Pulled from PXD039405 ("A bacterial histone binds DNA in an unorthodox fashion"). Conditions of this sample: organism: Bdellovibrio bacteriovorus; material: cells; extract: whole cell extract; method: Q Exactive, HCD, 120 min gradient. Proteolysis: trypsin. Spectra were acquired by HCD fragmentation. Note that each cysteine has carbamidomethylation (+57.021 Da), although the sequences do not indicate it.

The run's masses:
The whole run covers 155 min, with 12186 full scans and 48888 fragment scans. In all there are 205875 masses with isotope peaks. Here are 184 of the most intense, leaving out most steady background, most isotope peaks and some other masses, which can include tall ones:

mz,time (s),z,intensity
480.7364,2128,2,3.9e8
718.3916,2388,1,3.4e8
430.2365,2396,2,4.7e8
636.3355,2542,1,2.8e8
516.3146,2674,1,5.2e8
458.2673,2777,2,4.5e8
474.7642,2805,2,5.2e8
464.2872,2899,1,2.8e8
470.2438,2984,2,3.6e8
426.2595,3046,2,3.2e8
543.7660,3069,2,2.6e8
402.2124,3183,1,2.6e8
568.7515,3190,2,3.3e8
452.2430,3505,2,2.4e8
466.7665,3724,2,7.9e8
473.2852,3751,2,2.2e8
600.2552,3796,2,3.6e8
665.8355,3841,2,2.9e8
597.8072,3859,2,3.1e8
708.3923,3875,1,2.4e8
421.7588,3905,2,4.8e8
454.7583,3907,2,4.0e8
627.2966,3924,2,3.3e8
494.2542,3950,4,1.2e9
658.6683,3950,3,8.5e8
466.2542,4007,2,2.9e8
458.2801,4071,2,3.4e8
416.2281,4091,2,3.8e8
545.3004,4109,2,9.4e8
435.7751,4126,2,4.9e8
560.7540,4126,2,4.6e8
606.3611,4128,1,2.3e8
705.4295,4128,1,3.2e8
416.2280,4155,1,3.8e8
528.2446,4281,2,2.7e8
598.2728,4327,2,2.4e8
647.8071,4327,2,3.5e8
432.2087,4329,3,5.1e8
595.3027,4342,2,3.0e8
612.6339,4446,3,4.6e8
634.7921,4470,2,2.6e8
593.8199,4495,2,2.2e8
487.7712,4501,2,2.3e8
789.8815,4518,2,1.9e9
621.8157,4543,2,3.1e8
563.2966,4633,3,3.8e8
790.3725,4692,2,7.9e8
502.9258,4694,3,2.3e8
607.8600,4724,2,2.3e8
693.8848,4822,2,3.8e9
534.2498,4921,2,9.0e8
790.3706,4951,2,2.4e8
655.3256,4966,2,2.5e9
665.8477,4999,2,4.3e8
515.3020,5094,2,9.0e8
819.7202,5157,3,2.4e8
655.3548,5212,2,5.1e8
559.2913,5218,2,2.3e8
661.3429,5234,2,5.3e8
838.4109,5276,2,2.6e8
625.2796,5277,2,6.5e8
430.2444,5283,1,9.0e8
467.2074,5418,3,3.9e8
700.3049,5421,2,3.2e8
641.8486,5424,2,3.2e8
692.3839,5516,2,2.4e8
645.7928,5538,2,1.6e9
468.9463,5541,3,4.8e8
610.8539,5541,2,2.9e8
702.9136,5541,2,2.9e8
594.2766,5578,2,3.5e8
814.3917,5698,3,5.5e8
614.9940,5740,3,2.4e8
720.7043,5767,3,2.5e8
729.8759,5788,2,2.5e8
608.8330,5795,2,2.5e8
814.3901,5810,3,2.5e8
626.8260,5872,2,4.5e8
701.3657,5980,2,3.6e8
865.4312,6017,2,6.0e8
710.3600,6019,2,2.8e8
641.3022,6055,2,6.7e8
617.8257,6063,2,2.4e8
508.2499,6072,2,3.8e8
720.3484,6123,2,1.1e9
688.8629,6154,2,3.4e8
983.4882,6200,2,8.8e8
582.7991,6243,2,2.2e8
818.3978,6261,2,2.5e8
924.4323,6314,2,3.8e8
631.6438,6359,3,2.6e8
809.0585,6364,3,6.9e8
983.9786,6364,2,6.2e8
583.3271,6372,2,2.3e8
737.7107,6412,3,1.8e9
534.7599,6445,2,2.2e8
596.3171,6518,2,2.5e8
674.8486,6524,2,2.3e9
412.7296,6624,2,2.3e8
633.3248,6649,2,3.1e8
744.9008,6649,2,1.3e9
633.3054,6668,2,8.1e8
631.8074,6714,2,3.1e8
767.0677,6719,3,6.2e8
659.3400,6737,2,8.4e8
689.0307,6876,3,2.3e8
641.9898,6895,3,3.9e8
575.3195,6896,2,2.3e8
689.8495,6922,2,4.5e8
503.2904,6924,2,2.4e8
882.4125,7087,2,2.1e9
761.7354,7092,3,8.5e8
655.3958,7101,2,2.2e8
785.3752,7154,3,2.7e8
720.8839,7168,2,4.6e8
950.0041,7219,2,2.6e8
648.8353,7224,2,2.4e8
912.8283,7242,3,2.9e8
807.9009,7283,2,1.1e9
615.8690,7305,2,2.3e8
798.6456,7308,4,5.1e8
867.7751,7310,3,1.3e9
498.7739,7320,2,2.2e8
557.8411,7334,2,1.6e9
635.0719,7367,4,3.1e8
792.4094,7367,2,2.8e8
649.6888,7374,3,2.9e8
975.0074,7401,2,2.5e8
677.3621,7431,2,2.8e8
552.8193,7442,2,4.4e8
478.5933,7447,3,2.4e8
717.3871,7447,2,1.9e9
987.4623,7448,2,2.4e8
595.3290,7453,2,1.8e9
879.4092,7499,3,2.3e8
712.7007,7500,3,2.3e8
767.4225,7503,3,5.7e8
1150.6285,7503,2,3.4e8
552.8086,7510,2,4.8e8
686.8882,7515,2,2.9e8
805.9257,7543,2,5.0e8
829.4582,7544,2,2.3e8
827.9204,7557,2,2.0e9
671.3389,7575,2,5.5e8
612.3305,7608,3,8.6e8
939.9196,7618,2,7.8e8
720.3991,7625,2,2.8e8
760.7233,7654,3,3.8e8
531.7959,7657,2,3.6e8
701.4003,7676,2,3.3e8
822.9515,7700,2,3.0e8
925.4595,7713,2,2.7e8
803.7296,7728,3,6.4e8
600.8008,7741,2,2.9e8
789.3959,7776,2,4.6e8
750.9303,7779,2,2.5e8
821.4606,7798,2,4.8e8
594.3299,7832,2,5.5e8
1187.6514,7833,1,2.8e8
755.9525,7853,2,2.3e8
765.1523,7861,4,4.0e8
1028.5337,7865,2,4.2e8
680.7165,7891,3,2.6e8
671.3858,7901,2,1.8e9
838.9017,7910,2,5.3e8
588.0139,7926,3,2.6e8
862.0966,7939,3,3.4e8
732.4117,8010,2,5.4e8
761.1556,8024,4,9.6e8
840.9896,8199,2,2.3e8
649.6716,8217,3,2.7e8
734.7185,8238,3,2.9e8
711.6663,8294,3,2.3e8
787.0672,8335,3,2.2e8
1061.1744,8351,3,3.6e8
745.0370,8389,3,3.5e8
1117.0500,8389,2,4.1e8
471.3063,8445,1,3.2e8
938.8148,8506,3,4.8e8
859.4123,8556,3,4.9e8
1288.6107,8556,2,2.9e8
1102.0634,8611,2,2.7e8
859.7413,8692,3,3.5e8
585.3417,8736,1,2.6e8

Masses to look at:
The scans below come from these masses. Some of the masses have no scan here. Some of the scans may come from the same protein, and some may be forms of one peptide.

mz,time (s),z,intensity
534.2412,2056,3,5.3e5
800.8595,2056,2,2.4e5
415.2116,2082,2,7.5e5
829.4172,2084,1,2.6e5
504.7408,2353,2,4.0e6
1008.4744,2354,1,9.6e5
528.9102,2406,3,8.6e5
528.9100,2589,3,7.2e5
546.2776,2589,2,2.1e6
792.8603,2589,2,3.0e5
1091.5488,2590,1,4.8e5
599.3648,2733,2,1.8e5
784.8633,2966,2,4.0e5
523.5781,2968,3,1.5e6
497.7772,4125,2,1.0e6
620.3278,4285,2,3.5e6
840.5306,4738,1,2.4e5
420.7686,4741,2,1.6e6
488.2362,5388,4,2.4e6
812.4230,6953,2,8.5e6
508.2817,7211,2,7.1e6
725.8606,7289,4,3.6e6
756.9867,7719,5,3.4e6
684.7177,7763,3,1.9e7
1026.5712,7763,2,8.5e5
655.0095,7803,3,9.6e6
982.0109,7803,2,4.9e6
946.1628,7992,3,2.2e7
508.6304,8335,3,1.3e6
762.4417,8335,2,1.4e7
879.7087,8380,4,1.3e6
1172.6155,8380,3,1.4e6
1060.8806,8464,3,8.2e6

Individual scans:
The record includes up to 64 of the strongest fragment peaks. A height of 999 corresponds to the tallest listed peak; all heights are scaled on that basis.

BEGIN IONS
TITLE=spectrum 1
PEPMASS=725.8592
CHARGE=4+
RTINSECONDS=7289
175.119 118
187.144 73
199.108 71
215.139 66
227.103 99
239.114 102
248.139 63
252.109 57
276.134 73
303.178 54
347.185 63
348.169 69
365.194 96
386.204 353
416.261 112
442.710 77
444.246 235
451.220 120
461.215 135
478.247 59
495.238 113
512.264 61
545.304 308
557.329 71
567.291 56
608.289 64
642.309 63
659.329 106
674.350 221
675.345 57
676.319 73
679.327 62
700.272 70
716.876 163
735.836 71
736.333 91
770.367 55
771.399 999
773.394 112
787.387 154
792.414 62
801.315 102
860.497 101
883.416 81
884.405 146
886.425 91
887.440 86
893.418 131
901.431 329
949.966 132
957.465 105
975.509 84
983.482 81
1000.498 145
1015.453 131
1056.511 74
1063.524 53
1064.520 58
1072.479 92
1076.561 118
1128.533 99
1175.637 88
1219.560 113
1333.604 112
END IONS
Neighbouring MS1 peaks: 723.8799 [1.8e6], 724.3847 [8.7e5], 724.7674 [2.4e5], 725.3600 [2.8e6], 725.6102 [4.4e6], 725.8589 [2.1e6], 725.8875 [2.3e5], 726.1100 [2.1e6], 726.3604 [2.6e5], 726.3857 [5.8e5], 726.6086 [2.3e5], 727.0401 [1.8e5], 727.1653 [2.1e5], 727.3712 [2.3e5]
Proposed peptide: QVHFFQNVITITHNFDADPEEIQR at M+2
ID confidence: 99%
Marked peaks:
175.119,y(1)
187.144,int. IT-CO
199.108,int. PE-CO
215.139,int. IT
227.103,int. PE
239.114,int. TH
248.139,int. FQ-CO
252.109,int. HN
276.134,int. FQ
303.178,y(2)
347.185,b(3)-H2O
348.169,b(3)-NH3
365.194,b(3)
386.204,y(6) 2+
416.261,y(3)
442.710,b(7)-NH3 2+
451.220,b(7) 2+
495.238,b(4)-NH3
512.264,b(4)
545.304,y(4)
642.309,b(5)-NH3
659.329,b(5)
674.350,y(5)
735.836,y(12) 2+
736.333,y(12) 2+ 13C
770.367,b(6)-NH3
771.399,y(6)
787.387,b(6)
883.416,b(7)-H2O
884.405,b(7)-NH3
886.425,y(7)
893.418,y(15) 2+
901.431,b(7)
949.966,y(16) 2+
957.465,y(8)
983.482,b(8)-NH3
1000.498,b(8)
1056.511,y(18) 2+
1064.520,b(18) 2+
1072.479,y(9)
1219.560,y(10)
1333.604,y(11)

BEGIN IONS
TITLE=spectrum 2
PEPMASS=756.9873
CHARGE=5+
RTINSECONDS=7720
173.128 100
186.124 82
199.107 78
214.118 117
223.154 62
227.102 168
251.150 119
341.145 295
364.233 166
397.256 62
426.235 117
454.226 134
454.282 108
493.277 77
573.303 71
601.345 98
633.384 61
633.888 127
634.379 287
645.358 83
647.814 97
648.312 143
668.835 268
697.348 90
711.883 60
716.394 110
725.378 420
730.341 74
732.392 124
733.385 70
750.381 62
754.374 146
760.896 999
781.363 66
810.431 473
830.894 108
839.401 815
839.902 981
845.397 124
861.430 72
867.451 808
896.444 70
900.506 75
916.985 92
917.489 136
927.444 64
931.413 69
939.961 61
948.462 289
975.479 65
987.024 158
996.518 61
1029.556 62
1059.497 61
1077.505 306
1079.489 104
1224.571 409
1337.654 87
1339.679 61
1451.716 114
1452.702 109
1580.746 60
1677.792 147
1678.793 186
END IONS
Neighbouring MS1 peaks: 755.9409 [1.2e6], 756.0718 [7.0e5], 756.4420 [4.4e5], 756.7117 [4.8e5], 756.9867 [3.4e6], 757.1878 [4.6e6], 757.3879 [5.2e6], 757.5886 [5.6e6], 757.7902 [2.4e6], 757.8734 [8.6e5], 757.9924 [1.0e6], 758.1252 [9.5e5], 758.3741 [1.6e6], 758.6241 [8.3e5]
Proposed peptide: LLHEQEGERPFIAVNVASIPENLFESEMFGHIK
ID confidence: 99%
Marked peaks:
186.124,int. VN-CO
199.107,int. PE-CO
214.118,int. VN
223.154,int. LH-CO
227.102,int. PE
251.150,int. LH
341.145,int. PEN
364.233,b(3)
397.256,y(3)
454.226,int. IPEN
454.282,y(4)
493.277,b(4)
601.345,y(5)
668.835,b(11) 2+
725.378,b(12) 2+
730.341,int. PENLFE
732.392,y(6)
750.381,b(6)
754.374,y(20) 3+
760.896,b(13) 2+
810.431,b(14) 2+
830.894,y(14)-NH3 2+
839.401,y(14) 2+
839.902,y(14) 2+ 13C
861.430,y(7)
867.451,b(15) 2+
916.985,b(16) 2+
917.489,b(16) 2+ 13C
948.462,y(8)
987.024,b(18)-H2O 2+
1059.497,y(9)-H2O
1077.505,y(9)
1224.571,y(10)
1337.654,y(11)
1580.746,y(13)
1677.792,y(14)
1678.793,y(14) 13C

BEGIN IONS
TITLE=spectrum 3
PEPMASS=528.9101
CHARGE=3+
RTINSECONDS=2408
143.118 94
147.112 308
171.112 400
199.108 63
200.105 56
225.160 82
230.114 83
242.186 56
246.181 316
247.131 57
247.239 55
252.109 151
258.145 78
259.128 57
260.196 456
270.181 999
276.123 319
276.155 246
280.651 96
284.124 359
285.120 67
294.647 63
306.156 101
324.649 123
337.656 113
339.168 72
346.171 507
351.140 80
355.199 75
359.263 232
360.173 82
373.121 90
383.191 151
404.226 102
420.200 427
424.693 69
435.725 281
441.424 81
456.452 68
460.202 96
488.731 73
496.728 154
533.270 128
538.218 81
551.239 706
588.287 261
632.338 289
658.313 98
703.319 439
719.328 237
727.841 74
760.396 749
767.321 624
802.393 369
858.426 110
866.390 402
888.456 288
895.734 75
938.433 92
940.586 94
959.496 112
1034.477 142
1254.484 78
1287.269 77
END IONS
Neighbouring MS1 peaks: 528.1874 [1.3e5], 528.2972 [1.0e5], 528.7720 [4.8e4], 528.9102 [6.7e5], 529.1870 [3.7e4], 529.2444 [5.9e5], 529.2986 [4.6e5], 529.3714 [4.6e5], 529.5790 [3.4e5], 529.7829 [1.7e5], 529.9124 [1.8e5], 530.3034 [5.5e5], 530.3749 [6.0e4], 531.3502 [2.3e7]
Proposed peptide: MPAHNPAVTQM[Oxidation]DEK
ID confidence: 99%
Marked peaks:
147.112,y(1)
258.145,y(2)-H2O
259.128,y(2)-NH3
276.123,b(5) 2+
276.155,y(2)
306.156,int. PAH
324.649,b(6) 2+
420.200,int. PAHN
424.693,y(7)-H2O 2+
538.218,y(4)
551.239,b(5)
588.287,int. PAHNPA
719.328,b(7)
767.321,y(6)
802.393,y(7)-CH4SO
866.390,y(7)
1034.477,y(9)

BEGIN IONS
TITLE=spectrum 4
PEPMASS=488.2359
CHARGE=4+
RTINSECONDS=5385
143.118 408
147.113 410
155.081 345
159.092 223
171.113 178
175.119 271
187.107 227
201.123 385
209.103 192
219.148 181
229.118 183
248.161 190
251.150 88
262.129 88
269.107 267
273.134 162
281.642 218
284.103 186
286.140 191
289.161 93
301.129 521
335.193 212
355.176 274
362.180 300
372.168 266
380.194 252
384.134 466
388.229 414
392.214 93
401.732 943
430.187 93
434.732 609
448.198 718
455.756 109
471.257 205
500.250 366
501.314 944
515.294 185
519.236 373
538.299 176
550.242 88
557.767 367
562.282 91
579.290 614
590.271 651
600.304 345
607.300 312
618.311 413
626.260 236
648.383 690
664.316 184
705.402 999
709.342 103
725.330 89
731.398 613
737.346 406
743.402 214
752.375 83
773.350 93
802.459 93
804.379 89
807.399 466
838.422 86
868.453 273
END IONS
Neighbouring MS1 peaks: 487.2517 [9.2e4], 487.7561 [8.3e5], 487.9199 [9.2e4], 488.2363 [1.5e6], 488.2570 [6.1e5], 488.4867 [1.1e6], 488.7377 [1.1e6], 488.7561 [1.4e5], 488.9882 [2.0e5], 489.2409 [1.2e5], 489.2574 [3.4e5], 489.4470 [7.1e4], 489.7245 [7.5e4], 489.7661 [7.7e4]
Proposed peptide: FYHAAFVDMHLEPGSTK
ID confidence: 99%
Marked peaks:
147.113,y(1)
248.161,y(2)
335.193,y(3)
362.180,int. HLE-H2O
372.168,int. YHA
380.194,int. HLE
384.134,int. DMH
392.214,y(4)
430.187,b(3)-H2O
434.732,y(8) 2+
448.198,b(3)
471.257,y(5)-H2O
500.250,y(9) 2+
519.236,b(4)
557.767,y(10) 2+
590.271,b(5)
600.304,y(6)-H2O
607.300,y(11) 2+
618.311,y(6)
709.342,a(6)
731.398,y(7)
737.346,b(6)
868.453,y(8)
Further peaks fit a co-eluting peptide: DGPGFLVNR [z=2] - y(1) 175.119, y(2) 289.161, y(3) 388.229, y(4) 501.314, y(5) 648.383, y(6) 705.402, y(7) 802.459

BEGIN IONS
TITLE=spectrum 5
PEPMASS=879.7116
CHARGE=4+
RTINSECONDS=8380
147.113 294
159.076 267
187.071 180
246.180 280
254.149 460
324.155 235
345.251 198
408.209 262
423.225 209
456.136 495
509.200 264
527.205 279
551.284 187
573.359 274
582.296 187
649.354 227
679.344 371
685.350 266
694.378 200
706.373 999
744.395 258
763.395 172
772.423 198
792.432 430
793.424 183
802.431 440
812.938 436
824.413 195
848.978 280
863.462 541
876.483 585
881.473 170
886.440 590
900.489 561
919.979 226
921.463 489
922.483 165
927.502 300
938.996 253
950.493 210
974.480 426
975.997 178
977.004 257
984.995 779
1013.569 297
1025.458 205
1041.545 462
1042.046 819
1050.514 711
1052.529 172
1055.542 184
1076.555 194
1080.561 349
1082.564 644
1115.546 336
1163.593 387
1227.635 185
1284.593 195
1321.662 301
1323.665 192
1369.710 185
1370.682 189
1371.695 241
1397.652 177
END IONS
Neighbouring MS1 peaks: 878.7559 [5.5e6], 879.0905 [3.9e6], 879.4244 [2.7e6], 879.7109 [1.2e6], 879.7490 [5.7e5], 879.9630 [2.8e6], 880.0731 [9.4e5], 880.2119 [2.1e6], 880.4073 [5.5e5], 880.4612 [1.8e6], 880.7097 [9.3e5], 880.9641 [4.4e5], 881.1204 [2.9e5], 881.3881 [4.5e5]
Proposed peptide: ASLPPEVQQIEEILDQTVRPGLQGDGGDLDVVK
ID confidence: 99%
Marked peaks:
147.113,y(1)
159.076,b(2)
246.180,y(2)
254.149,b(3)-H2O
324.155,int. PPE
345.251,y(3)
423.225,int. PPEV
551.284,int. PPEVQ
573.359,y(5)
679.344,int. PPEVQQ
685.350,y(14) 2+
694.378,b(7)
763.395,y(15) 2+
802.431,y(8)
812.938,y(16) 2+
863.462,y(17) 2+
950.493,b(9)
974.480,y(10)
975.997,y(19)-H2O 2+
984.995,y(19) 2+
1041.545,y(20) 2+
1042.046,y(20) 2+ 13C
1321.662,b(12)
1369.710,y(14)

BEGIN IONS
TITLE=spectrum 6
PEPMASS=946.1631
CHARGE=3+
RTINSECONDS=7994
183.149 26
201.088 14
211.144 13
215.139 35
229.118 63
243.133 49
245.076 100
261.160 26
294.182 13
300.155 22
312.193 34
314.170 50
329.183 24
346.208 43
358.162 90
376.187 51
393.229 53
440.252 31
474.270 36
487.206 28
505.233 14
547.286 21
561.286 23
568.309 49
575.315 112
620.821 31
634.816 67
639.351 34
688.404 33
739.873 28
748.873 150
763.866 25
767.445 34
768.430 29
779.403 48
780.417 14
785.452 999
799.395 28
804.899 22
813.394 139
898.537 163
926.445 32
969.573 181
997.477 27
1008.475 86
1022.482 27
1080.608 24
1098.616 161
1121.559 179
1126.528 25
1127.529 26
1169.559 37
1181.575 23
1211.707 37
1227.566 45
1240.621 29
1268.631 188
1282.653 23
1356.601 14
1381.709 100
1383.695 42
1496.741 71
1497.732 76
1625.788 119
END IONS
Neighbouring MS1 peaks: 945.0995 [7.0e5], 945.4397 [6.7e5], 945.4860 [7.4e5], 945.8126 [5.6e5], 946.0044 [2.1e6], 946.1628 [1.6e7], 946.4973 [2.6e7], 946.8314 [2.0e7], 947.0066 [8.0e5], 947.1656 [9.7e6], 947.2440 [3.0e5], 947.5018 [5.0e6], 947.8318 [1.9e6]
Proposed peptide: VGLTEAAHGGDLFLDEIEALPLTQQAK
ID confidence: 99%
Marked peaks:
183.149,int. LP-CO
201.088,int. EA
211.144,int. LP
215.139,int. LT
229.118,int. DL
243.133,int. EI
245.076,int. DE
261.160,int. LF
294.182,int. PLT-H2O
312.193,int. PLT
314.170,int. IEA
329.183,y(3)-NH3
346.208,y(3)
358.162,int. LDE
376.187,int. DLF
393.229,y(7) 2+
440.252,int. PLTQ
474.270,y(4)
487.206,int. DEIE
505.233,int. FLDE
561.286,b(12) 2+
568.309,int. PLTQQ
575.315,y(5)
634.816,b(13) 2+
688.404,y(6)
739.873,b(15)-H2O 2+
748.873,b(15) 2+
767.445,y(7)-H2O
768.430,y(7)-NH3
779.403,b(8)
785.452,y(7)
813.394,b(16) 2+
898.537,y(8)
969.573,y(9)
1008.475,b(11)
1080.608,y(10)-H2O
1098.616,y(10)
1121.559,b(12)
1211.707,y(11)
1268.631,b(13)
1381.709,b(14)
1496.741,b(15)
1497.732,b(15) 13C
1625.788,b(16)

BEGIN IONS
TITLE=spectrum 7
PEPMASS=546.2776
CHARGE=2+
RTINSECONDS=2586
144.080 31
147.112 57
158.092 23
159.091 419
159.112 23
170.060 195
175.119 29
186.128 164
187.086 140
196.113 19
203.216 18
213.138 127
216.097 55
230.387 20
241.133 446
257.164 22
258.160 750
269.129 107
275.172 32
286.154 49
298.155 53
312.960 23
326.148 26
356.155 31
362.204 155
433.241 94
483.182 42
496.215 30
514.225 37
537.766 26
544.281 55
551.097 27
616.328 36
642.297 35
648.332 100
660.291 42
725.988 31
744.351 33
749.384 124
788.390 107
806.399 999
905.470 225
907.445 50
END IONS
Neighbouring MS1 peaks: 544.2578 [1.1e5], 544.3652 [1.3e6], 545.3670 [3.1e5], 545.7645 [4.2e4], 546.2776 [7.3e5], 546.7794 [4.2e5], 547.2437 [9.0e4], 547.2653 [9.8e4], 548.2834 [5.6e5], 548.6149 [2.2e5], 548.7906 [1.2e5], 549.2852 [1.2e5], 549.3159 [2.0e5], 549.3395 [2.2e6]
Proposed peptide: WVGTSQASQK
ID confidence: 99%
Marked peaks:
147.112,y(1)
159.091,imm W
216.097,int. SQ
258.160,a(2)
275.172,y(2)
286.154,b(2)
362.204,y(3)
433.241,y(4)
537.766,precursor-NH3 2+
648.332,y(6)
749.384,y(7)
788.390,y(8)-H2O
806.399,y(8)
905.470,y(9)

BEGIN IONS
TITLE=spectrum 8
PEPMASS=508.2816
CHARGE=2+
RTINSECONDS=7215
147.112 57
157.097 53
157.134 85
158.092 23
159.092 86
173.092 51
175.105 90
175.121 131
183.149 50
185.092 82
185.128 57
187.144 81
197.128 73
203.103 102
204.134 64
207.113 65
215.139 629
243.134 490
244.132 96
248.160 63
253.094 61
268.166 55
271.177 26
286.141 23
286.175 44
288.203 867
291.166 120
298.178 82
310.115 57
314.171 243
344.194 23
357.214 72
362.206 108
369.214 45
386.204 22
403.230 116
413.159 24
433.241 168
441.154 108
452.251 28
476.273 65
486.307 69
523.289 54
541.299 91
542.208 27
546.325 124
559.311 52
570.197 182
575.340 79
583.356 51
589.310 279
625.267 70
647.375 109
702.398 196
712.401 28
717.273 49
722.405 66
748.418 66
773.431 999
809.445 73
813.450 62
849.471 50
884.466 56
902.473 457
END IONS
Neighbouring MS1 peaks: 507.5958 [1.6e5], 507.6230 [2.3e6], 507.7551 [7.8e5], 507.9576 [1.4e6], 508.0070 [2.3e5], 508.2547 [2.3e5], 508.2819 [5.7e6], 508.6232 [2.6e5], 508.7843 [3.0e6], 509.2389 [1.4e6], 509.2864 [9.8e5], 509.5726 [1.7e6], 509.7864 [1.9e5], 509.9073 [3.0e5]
Proposed peptide: IEALWDLR
ID confidence: 99%
Marked peaks:
157.134,int. AL-CO
158.092,y(1)-NH3
159.092,imm W
175.121,y(1)
185.128,int. AL
215.139,a(2)
243.134,b(2)
271.177,y(2)-NH3
286.175,a(3)
288.203,y(2)
314.171,b(3)
386.204,y(3)-NH3
403.230,y(3)
589.310,y(4)
702.398,y(5)
773.431,y(6)
884.466,y(7)-H2O
902.473,y(7)
Further peaks fit a co-eluting peptide: TTLTAAITTTLAASGK [z=3] - y(1) 147.112, b(2) 203.103, y(2) 204.134, y(3) 291.166, y(4) 362.206, y(5) 433.241, y(6) 546.325, b(6) 559.311, y(7) 647.375, y(8) 748.418, y(9) 849.471

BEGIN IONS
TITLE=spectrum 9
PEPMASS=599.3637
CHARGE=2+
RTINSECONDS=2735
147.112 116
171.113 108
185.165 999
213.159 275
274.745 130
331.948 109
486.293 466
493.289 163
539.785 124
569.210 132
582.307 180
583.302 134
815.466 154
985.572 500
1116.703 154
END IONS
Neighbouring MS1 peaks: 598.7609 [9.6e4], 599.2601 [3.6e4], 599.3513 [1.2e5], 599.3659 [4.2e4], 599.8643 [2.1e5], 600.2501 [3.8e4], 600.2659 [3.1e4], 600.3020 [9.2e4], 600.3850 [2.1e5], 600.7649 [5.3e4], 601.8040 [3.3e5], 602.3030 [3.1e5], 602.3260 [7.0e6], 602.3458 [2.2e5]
Proposed peptide: VIVASNKPLEK
ID confidence: 90%
Marked peaks:
147.112,y(1)
171.113,int. VA
185.165,a(2)
213.159,b(2)
486.293,y(4)
493.289,y(9) 2+
815.466,y(7)
985.572,y(9)

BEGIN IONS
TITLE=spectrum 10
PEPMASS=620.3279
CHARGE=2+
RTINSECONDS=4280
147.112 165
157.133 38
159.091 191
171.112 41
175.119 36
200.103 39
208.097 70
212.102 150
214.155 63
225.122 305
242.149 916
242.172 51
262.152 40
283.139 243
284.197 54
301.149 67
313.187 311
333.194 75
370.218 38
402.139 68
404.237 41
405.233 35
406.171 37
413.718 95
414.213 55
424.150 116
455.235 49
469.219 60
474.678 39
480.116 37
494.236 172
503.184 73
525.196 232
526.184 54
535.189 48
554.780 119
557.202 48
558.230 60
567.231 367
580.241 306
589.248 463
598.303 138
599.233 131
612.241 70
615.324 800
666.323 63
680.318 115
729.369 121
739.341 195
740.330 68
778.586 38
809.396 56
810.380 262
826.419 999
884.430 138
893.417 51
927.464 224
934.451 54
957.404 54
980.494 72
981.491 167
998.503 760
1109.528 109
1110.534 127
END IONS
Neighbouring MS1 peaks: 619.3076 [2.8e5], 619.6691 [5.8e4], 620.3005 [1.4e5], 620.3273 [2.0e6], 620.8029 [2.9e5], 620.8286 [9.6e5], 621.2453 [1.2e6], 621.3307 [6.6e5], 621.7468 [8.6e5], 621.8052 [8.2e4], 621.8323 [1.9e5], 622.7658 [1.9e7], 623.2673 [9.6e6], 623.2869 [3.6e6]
Proposed peptide: IQATPNPNAWK
ID confidence: 99%
Marked peaks:
147.112,y(1)
159.091,imm W
200.103,int. QA
212.102,int. PN
214.155,a(2)
225.122,b(2)-NH3
242.149,b(2)
283.139,int. PNA
301.149,int. QAT
313.187,b(3)
333.194,y(2)
413.718,y(7) 2+
455.235,y(8)-H2O 2+
469.219,int. PNAW
494.236,int. PNPNA
554.780,y(10)-H2O 2+
598.303,y(5)-NH3
615.324,y(5)
680.318,int. PNPNAW
729.369,y(6)
809.396,y(7)-NH3
826.419,y(7)
927.464,y(8)
980.494,y(9)-H2O
981.491,y(9)-NH3
998.503,y(9)
1109.528,y(10)-NH3
1110.534,y(10)-NH3 13C

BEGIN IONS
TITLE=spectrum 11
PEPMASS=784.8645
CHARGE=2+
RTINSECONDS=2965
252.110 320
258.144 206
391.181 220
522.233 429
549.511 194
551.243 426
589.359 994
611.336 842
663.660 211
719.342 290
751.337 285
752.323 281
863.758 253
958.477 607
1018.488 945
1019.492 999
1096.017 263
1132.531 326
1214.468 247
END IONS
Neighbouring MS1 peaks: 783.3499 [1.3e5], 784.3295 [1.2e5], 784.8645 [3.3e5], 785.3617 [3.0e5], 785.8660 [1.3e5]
Compared with scan 3, the neutral mass is about 15.99 Da lighter. Shared peaks include scan 3's b(5) and b(7). Shifted by that mass: that scan's y(4) to 522.233, y(6) to 751.337, y(9) to 1018.488.
Proposed peptide: MPAHNPAVTQMDEK
ID confidence: 90%
Marked peaks:
258.144,y(2)-H2O
391.181,y(3)
522.233,y(4)
551.243,b(5)
719.342,b(7)
751.337,y(6)
1018.488,y(9)
1019.492,y(9) 13C
1132.531,y(10)

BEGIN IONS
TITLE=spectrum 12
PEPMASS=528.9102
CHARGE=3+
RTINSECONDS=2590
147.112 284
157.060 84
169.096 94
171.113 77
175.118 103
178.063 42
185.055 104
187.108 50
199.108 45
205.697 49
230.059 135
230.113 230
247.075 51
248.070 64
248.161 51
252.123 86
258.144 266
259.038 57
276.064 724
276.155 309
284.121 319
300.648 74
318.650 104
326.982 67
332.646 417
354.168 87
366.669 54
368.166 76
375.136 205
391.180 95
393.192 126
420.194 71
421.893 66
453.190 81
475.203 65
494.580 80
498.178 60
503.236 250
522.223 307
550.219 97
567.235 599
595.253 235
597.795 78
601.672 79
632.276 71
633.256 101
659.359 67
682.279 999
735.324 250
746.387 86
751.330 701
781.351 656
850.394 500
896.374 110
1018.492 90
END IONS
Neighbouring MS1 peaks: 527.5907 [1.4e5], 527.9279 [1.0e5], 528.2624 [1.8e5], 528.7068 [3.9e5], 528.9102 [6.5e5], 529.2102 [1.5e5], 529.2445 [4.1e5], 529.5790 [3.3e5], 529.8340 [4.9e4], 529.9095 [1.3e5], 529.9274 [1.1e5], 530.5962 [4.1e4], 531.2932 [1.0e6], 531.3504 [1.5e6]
Compared with scan 11, this peptide measures about 15.99 Da heavier. The peaks in common include that scan's y(3), y(4), y(6) and y(9). Moved by the same mass: that scan's b(5) to 567.235, b(7) to 735.324.
Proposed peptide: M[Oxidation]PAHNPAVTQMDEK
ID confidence: 99%
Marked peaks:
147.112,y(1)
169.096,int. PA
171.113,int. AV
230.113,int. TQ
247.075,int. MD
258.144,y(2)-H2O
276.155,y(2)
284.121,b(5) 2+
332.646,b(6) 2+
368.166,b(7) 2+
375.136,int. QMD
391.180,y(3)
453.190,b(4)
503.236,b(5)-CH4SO
522.223,y(4)
567.235,b(5)
632.276,y(5)-H2O
633.256,y(5)-NH3
735.324,b(7)
751.330,y(6)
850.394,y(7)
1018.492,y(9)

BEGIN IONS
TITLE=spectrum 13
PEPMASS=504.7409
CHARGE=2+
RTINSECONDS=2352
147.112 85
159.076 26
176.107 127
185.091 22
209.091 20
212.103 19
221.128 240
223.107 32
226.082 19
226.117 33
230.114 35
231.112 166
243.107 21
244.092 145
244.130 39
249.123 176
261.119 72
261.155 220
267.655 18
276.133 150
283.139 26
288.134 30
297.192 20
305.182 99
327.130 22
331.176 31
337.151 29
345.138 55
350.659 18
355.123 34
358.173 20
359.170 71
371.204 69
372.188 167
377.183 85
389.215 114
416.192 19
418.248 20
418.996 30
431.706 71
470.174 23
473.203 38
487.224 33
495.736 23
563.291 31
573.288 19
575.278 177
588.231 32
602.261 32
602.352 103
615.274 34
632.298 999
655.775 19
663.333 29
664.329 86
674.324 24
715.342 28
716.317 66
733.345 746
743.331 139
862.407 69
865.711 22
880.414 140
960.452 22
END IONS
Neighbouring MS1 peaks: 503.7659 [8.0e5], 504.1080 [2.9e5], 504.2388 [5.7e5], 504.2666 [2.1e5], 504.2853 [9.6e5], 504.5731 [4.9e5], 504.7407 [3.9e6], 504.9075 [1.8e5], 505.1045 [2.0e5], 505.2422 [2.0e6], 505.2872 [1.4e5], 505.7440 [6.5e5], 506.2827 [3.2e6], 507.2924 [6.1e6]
Proposed peptide: GAFTGADQNK
ID confidence: 99%
Marked peaks:
147.112,y(1)
159.076,int. TG
212.103,int. TGA-H2O
221.128,int. FT-CO
230.114,int. TGA
231.112,int. FT-H2O
243.107,int. QN
244.092,int. DQ
244.130,y(2)-NH3
249.123,int. FT
261.155,y(2)
276.133,b(3)
345.138,int. TGAD
358.173,y(7)-H2O 2+
359.170,b(4)-H2O
371.204,y(3)-H2O
372.188,y(3)-NH3
377.183,b(4)
389.215,y(3)
416.192,b(5)-H2O
431.706,y(8)-H2O 2+
487.224,b(6)-H2O
495.736,precursor-H2O 2+
575.278,y(5)
602.261,b(7)-H2O
615.274,y(6)-NH3
632.298,y(6)
715.342,y(7)-H2O
716.317,y(7)-NH3
733.345,y(7)
862.407,y(8)-H2O
880.414,y(8)

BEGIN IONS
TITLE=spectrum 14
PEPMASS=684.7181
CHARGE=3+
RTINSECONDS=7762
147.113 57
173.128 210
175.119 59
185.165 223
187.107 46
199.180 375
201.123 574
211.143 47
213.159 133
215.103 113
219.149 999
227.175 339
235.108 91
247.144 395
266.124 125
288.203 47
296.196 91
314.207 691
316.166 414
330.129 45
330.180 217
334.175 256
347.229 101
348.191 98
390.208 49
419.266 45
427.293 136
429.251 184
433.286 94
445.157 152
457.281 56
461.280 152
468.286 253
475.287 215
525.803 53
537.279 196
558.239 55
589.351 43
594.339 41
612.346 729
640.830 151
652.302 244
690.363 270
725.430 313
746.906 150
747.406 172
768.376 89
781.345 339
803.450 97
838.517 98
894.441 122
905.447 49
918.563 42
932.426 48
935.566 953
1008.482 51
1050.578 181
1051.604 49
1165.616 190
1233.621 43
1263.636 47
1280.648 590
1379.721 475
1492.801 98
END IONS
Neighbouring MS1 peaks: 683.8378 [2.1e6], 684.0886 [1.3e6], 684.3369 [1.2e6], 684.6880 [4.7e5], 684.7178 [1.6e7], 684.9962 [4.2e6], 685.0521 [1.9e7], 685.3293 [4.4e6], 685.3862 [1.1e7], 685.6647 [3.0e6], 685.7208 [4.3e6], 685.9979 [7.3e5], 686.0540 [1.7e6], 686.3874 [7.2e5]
Proposed peptide: VFSLLIVDDDPLIHQSLK
ID confidence: 99%
Marked peaks:
147.113,y(1)
173.128,int. SL-CO
185.165,int. IV-CO
187.107,int. VD-CO
199.180,int. LL-CO
201.123,int. SL
211.143,int. PL
213.159,int. IV
215.103,int. VD
219.149,a(2)
227.175,int. LL
235.108,int. FS
247.144,b(2)
266.124,int. HQ
296.196,int. SLL-H2O
314.207,int. SLL
316.166,b(3)-H2O
330.129,int. VDD
330.180,int. FSL-H2O
334.175,b(3)
347.229,y(3)
348.191,int. FSL
427.293,int. SLLI
429.251,b(4)-H2O
445.157,int. VDDD
457.281,y(4)-H2O
461.280,int. FSLL
468.286,y(8) 2+
475.287,y(4)
525.803,y(9) 2+
594.339,y(5)-H2O
612.346,y(5)
640.830,y(11) 2+
690.363,y(12) 2+
725.430,y(6)
746.906,y(13) 2+
747.406,y(13) 2+ 13C
803.450,y(14) 2+
838.517,y(7)
935.566,y(8)
1165.616,y(10)
1263.636,y(11)-NH3
1280.648,y(11)
1379.721,y(12)
1492.801,y(13)

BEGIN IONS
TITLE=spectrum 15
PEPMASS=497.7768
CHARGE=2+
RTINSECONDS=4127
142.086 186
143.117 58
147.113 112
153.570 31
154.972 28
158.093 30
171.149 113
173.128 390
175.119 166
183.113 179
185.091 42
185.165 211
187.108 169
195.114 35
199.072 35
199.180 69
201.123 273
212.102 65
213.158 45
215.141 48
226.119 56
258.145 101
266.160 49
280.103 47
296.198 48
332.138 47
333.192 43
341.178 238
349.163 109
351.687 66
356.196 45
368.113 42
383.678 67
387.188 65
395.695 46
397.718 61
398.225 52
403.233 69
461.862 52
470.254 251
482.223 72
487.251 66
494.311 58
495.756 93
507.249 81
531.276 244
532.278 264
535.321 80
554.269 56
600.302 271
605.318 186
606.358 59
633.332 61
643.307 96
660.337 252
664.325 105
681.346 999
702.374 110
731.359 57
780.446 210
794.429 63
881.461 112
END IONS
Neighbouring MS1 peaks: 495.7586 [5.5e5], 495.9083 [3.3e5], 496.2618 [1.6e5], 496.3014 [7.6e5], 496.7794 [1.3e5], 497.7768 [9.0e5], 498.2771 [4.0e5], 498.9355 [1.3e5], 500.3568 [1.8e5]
Proposed peptide: LSLPNHWK
ID confidence: 99%
Marked peaks:
147.113,y(1)
173.128,a(2)
183.113,b(2)-H2O
201.123,b(2)
296.198,b(3)-H2O
333.192,y(2)
341.178,y(5) 2+
349.163,int. PNH
397.718,y(6) 2+
470.254,y(3)
664.325,y(5)-NH3
681.346,y(5)
794.429,y(6)
881.461,y(7)

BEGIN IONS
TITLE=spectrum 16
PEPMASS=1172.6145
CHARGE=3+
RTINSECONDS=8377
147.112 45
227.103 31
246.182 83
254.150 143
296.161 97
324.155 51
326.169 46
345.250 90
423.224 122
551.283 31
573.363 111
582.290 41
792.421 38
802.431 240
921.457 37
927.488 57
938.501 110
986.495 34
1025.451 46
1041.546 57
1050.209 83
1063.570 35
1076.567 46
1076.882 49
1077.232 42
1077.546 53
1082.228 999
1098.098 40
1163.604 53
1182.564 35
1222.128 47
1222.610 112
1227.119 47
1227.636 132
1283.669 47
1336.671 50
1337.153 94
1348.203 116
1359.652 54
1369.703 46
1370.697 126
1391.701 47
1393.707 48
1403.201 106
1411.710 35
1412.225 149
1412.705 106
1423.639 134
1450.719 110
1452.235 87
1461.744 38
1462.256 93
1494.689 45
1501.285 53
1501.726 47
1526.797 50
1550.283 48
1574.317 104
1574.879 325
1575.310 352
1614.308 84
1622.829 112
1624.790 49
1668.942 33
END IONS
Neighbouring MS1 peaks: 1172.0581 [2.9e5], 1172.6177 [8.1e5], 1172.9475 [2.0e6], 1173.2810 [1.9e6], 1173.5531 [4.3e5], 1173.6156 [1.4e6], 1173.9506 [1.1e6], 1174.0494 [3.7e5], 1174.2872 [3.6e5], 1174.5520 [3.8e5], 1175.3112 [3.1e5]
The same neutral mass as scan 5, at another charge and at about the same time. The peaks in common include scan 5's y(1), y(2), y(3), y(5), y(8), y(14) and y(20) 2+.
Proposed peptide: ASLPPEVQQIEEILDQTVRPGLQGDGGDLDVVK
ID confidence: 90%
Marked peaks:
147.112,y(1)
246.182,y(2)
254.150,b(3)-H2O
324.155,int. PPE
326.169,int. PEV
345.250,y(3)
423.224,int. PPEV
551.283,int. PPEVQ
573.363,y(5)
582.290,int. PEVQQ
802.431,y(8)
927.488,y(18) 2+
1041.546,y(20) 2+
1063.570,b(10)
1082.228,y(30) 3+
1098.098,y(21) 2+
1227.119,y(23) 2+
1283.669,y(24) 2+
1369.703,y(14)
1403.201,y(26)-NH3 2+
1411.710,y(26) 2+
1452.235,y(27)-H2O 2+
1574.317,y(29) 2+
1614.308,y(30)-NH3 2+
1622.829,y(30) 2+

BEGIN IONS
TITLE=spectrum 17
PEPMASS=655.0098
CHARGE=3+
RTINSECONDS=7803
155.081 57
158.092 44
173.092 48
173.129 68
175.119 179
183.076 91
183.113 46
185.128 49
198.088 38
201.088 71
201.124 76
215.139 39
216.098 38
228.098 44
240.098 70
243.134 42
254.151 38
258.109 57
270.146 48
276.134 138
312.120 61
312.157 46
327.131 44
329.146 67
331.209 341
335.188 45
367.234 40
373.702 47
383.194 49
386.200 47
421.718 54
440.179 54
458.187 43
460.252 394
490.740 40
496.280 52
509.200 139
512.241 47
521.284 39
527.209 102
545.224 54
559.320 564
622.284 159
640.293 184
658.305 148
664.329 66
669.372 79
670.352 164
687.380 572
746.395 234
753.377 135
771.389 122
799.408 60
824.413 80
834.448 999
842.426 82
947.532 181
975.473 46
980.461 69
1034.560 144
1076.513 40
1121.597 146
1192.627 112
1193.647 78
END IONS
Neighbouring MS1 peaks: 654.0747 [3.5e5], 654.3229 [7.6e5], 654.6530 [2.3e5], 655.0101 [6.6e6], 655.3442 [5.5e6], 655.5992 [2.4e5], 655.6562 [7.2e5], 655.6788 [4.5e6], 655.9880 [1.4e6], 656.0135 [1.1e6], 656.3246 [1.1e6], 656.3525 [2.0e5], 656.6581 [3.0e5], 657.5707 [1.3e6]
Proposed peptide: EAEQSILASSLFQVEGVR
ID confidence: 99%
Marked peaks:
158.092,y(1)-NH3
173.092,a(2)
173.129,int. SI-CO
175.119,y(1)
183.076,b(2)-H2O
183.113,int. SI-H2O
185.128,int. LA
198.088,int. QS-H2O
201.088,b(2)
201.124,int. SI
216.098,int. QS
240.098,int. EQ-H2O
258.109,int. EQ
276.134,int. FQ
312.120,b(3)-H2O
329.146,int. AEQ
331.209,y(3)
335.188,y(6)-H2O 2+
440.179,b(4)-H2O
458.187,b(4)
460.252,y(4)
527.209,b(5)-H2O
545.224,b(5)
559.320,y(5)
640.293,b(6)-H2O
658.305,b(6)
669.372,y(6)-H2O
670.352,y(6)-NH3
687.380,y(6)
753.377,b(7)-H2O
771.389,b(7)
824.413,b(8)-H2O
834.448,y(7)
842.426,b(8)
947.532,y(8)
1034.560,y(9)
1121.597,y(10)
1192.627,y(11)

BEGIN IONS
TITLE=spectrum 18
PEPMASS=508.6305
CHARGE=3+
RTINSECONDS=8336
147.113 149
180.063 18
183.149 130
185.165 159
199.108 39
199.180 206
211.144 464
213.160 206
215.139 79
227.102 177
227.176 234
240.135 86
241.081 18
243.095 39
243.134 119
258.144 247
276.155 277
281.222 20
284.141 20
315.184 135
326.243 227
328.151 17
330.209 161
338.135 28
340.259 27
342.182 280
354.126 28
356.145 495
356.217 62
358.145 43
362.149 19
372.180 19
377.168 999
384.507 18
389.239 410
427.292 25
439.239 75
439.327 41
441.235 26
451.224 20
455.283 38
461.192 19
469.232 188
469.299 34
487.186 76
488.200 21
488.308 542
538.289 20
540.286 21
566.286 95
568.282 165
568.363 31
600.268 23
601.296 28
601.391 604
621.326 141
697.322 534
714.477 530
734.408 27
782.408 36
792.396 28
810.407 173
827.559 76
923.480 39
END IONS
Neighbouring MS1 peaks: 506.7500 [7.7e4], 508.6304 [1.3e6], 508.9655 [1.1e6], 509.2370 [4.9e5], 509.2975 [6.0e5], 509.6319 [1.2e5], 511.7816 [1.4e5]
Proposed peptide: PLMPEEILLVLEK
ID confidence: 99%
Marked peaks:
147.113,y(1)
183.149,a(2)
185.165,int. LV-CO
199.108,int. PE-CO
199.180,int. IL-CO
211.144,b(2)
213.160,int. LV
215.139,int. EI-CO
227.102,int. PE
227.176,int. IL
243.134,int. EI
258.144,y(2)-H2O
276.155,y(2)
326.243,int. LLV
338.135,int. PEE-H2O
340.259,int. ILL
342.182,b(3)
356.145,int. PEE
356.217,int. EIL
358.145,int. MPE
389.239,y(3)
439.239,b(4)
439.327,int. ILLV
455.283,int. LVLE
469.232,int. PEEI
469.299,int. EILL
487.186,int. MPEE
488.308,y(4)
540.286,a(5)
568.282,b(5)
601.391,y(5)
697.322,b(6)
714.477,y(6)
782.408,a(7)
792.396,b(7)-H2O
810.407,b(7)
827.559,y(7)

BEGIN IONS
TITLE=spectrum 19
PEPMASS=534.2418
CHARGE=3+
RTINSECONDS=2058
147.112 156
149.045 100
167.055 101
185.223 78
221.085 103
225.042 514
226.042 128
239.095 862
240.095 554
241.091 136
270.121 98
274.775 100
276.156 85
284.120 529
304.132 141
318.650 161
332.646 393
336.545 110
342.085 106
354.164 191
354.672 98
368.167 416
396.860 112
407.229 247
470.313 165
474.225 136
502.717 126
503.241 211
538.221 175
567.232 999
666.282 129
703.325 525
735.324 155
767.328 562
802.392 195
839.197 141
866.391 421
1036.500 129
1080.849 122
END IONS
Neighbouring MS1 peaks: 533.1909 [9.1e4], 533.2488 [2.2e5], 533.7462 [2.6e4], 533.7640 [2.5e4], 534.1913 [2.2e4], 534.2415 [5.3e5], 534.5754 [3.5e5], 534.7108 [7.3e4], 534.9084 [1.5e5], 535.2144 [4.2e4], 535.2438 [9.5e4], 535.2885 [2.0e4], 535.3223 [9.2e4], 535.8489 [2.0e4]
Relative to scan 12, the neutral mass is about 15.99 Da heavier. The peaks in common include that scan's b(5), b(5) 2+, b(6) 2+, b(7), b(7) 2+, y(1) and y(2). Moved by the same mass: that scan's y(4) to 538.221, y(6) to 767.328, y(7) to 866.391.
Proposed peptide: M[Oxidation]PAHNPAVTQM[Oxidation]DEK
ID confidence: 99%
Marked peaks:
147.112,y(1)
276.156,y(2)
284.120,b(5) 2+
332.646,b(6) 2+
368.167,b(7) 2+
538.221,y(4)
567.232,b(5)
666.282,y(5)
703.325,y(6)-CH4SO
735.324,b(7)
767.328,y(6)
802.392,y(7)-CH4SO
866.391,y(7)

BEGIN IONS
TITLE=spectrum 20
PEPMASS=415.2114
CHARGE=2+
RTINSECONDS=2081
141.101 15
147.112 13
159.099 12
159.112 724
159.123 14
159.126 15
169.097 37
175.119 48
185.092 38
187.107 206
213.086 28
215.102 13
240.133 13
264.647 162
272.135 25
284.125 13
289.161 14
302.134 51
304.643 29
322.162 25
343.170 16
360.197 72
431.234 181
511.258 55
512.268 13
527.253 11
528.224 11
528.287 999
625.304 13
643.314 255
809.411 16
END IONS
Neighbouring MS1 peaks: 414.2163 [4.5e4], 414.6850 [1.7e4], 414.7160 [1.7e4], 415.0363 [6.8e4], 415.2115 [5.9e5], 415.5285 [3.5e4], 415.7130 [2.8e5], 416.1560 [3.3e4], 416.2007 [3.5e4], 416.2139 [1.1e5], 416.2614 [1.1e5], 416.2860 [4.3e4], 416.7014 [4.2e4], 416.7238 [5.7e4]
Proposed peptide: SVDPAANR
ID confidence: 99%
Marked peaks:
159.112,a(2)
169.097,b(2)-H2O
175.119,y(1)
185.092,int. DP-CO
187.107,b(2)
213.086,int. DP
215.102,int. VD
240.133,int. PAA
264.647,y(5) 2+
272.135,y(2)-NH3
284.125,b(3)-H2O
289.161,y(2)
302.134,b(3)
322.162,y(6) 2+
343.170,y(3)-NH3
360.197,y(3)
431.234,y(4)
511.258,y(5)-NH3
528.287,y(5)
625.304,y(6)-H2O
643.314,y(6)

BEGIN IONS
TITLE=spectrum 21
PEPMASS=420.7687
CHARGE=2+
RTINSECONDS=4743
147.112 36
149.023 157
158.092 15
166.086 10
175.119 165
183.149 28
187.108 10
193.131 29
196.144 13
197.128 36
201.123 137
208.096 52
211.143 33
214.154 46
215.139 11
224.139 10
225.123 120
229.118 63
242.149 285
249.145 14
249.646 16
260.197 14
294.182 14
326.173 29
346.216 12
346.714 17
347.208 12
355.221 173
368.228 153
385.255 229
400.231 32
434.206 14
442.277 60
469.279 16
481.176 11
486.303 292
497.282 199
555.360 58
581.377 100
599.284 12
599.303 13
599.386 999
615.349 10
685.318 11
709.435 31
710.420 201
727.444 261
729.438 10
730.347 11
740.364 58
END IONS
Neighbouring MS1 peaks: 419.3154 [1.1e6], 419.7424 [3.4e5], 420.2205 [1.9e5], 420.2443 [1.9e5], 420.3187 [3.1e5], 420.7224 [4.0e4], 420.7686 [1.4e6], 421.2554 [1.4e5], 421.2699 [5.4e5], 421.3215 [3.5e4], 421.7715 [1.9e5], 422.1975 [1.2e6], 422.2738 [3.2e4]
Proposed peptide: IQLTPLR
ID confidence: 99%
Marked peaks:
158.092,y(1)-NH3
175.119,y(1)
183.149,int. PL-CO
197.128,int. LT-H2O
211.143,int. PL
214.154,a(2)
215.139,int. LT
224.139,b(2)-H2O
225.123,b(2)-NH3
242.149,b(2)
355.221,y(6)-H2O 2+
368.228,y(3)-NH3
385.255,y(3)
469.279,y(4)-NH3
486.303,y(4)
581.377,y(5)-H2O
599.386,y(5)
709.435,y(6)-H2O
710.420,y(6)-NH3
727.444,y(6)

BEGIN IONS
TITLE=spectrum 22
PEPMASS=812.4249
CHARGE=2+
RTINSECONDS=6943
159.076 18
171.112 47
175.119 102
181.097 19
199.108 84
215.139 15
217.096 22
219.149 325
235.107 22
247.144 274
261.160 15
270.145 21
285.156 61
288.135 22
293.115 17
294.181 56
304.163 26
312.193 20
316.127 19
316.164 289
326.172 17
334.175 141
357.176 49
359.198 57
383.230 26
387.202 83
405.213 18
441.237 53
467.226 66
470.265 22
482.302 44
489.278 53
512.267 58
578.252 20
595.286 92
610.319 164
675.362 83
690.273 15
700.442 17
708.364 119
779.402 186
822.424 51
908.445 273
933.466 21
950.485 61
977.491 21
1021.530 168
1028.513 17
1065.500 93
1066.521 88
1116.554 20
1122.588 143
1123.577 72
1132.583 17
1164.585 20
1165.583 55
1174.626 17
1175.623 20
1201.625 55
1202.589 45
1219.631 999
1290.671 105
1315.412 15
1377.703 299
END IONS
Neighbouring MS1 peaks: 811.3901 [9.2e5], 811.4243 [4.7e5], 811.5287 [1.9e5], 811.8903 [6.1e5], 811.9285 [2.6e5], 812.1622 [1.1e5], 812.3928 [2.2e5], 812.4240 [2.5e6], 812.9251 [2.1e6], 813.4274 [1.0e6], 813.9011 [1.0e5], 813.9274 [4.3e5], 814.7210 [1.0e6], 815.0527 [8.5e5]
Proposed peptide: VFSAPTLEAIQYER
ID confidence: 99%
Marked peaks:
171.112,int. PT-CO
175.119,y(1)
181.097,int. PT-H2O
199.108,int. PT
215.139,int. TL
217.096,int. FS-H2O
219.149,a(2)
235.107,int. FS
247.144,b(2)
270.145,int. APT
293.115,int. YE
294.181,int. PTL-H2O
304.163,y(2)
312.193,int. PTL
316.164,b(3)-H2O
334.175,b(3)
357.176,int. SAPT
383.230,int. APTL
387.202,b(4)-H2O
405.213,b(4)
441.237,int. PTLE
467.226,y(3)
512.267,int. PTLEA
578.252,y(4)-NH3
595.286,y(4)
610.319,y(10) 2+
708.364,y(5)
779.402,y(6)
908.445,y(7)
1021.530,y(8)
1122.588,y(9)
1201.625,y(10)-H2O
1202.589,y(10)-NH3
1219.631,y(10)
1290.671,y(11)
1377.703,y(12)
Further peaks fit a co-eluting peptide: SAGNQVDQFWSNIR [z=2] - b(2) 159.076, y(4) 489.278, y(5) 675.362, y(6) 822.424, y(7) 950.485, y(9) 1164.585

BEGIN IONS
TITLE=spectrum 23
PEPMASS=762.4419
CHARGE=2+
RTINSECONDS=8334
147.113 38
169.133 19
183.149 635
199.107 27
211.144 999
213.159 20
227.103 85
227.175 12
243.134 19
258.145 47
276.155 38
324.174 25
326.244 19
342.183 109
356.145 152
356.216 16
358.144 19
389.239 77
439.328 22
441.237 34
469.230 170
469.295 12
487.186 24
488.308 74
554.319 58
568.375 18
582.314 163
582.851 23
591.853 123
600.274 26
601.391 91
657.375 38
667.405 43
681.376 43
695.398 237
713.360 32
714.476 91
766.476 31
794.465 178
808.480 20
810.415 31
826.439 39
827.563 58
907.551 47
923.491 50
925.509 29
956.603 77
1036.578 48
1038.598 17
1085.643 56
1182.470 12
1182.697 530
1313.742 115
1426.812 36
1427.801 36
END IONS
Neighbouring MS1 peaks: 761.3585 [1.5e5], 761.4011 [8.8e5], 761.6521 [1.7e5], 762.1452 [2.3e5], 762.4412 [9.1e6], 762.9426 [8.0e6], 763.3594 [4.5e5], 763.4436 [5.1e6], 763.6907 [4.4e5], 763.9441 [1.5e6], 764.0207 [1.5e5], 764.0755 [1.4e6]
The same neutral mass as scan 18, at another charge and at about the same time. Shared peaks include scan 18's b(7), y(1), y(2), y(3), y(4), y(5), y(6) and y(7).
Proposed peptide: PLMPEEILLVLEK
ID confidence: 99%
Marked peaks:
147.113,y(1)
183.149,a(2)
199.107,int. PE-CO
211.144,b(2)
213.159,int. LV
227.103,int. PE
227.175,int. IL
243.134,int. EI
258.145,y(2)-H2O
276.155,y(2)
324.174,b(3)-H2O
326.244,int. LLV
342.183,b(3)
356.145,int. PEE
356.216,int. EIL
358.144,int. MPE
389.239,y(3)
439.328,int. ILLV
469.230,int. PEEI
487.186,int. MPEE
488.308,y(4)
582.314,int. PEEIL
582.851,y(10)-H2O 2+
591.853,y(10) 2+
601.391,y(5)
657.375,y(11) 2+
695.398,int. PEEILL
714.476,y(6)
810.415,b(7)
827.563,y(7)
923.491,b(8)
956.603,y(8)
1036.578,b(9)
1085.643,y(9)
1182.697,y(10)
1313.742,y(11)
1426.812,y(12)

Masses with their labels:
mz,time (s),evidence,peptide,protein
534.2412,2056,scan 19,M[Oxidation]PAHNPAVTQM[Oxidation]DEK,NifU
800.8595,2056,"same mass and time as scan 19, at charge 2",M[Oxidation]PAHNPAVTQM[Oxidation]DEK,NifU
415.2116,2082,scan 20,SVDPAANR,dctD
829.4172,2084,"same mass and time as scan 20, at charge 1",SVDPAANR,dctD
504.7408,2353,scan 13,GAFTGADQNK,dctD
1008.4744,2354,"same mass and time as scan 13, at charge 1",GAFTGADQNK,dctD
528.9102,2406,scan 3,MPAHNPAVTQM[Oxidation]DEK,NifU
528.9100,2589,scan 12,M[Oxidation]PAHNPAVTQMDEK,NifU
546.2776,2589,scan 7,WVGTSQASQK,dctD
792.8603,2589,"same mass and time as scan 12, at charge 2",M[Oxidation]PAHNPAVTQMDEK,NifU
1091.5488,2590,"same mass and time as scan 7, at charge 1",WVGTSQASQK,dctD
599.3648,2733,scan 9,VIVASNKPLEK,dctD
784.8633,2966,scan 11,MPAHNPAVTQMDEK,NifU
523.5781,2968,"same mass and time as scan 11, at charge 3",MPAHNPAVTQMDEK,NifU
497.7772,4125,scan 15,LSLPNHWK,dctD
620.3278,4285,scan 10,IQATPNPNAWK,NifU
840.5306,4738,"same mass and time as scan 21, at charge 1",IQLTPLR,dctD
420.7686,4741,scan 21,IQLTPLR,dctD
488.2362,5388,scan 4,FYHAAFVDMHLEPGSTK,dctD
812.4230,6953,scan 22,VFSAPTLEAIQYER,dctD
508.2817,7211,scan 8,IEALWDLR,dctD
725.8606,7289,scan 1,QVHFFQNVITITHNFDADPEEIQR at M+2,NifU
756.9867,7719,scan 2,LLHEQEGERPFIAVNVASIPENLFESEMFGHIK,dctD
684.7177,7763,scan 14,VFSLLIVDDDPLIHQSLK,dctD
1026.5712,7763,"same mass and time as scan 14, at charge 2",VFSLLIVDDDPLIHQSLK,dctD
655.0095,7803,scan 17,EAEQSILASSLFQVEGVR,NifU
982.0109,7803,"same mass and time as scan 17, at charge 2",EAEQSILASSLFQVEGVR,NifU
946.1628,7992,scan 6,VGLTEAAHGGDLFLDEIEALPLTQQAK,dctD
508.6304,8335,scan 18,PLMPEEILLVLEK,dctD
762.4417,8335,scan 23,PLMPEEILLVLEK,dctD
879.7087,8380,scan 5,ASLPPEVQQIEEILDQTVRPGLQGDGGDLDVVK,NifU
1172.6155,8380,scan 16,ASLPPEVQQIEEILDQTVRPGLQGDGGDLDVVK,NifU
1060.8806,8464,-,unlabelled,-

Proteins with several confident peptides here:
- Scans 1, 3, 5, 10, 11, 12, 16, 17 and 19: 5 peptides of Putative nitrogen-fixing protein NifU (NifU, Q6MRA2). These scans cover residues 10-20, 40-81, 91-104 and 109-141 of its 186 residues.
- Scans 2, 4, 6, 7, 8, 9, 13, 14, 15, 18, 20, 21, 22 and 23: 13 peptides of Transcriptional regulator (dctD, Q6MJ90). These scans cover residues 6-62, 108-136, 141-150, 181-250, 275-285 and 305-311 of its 452 residues.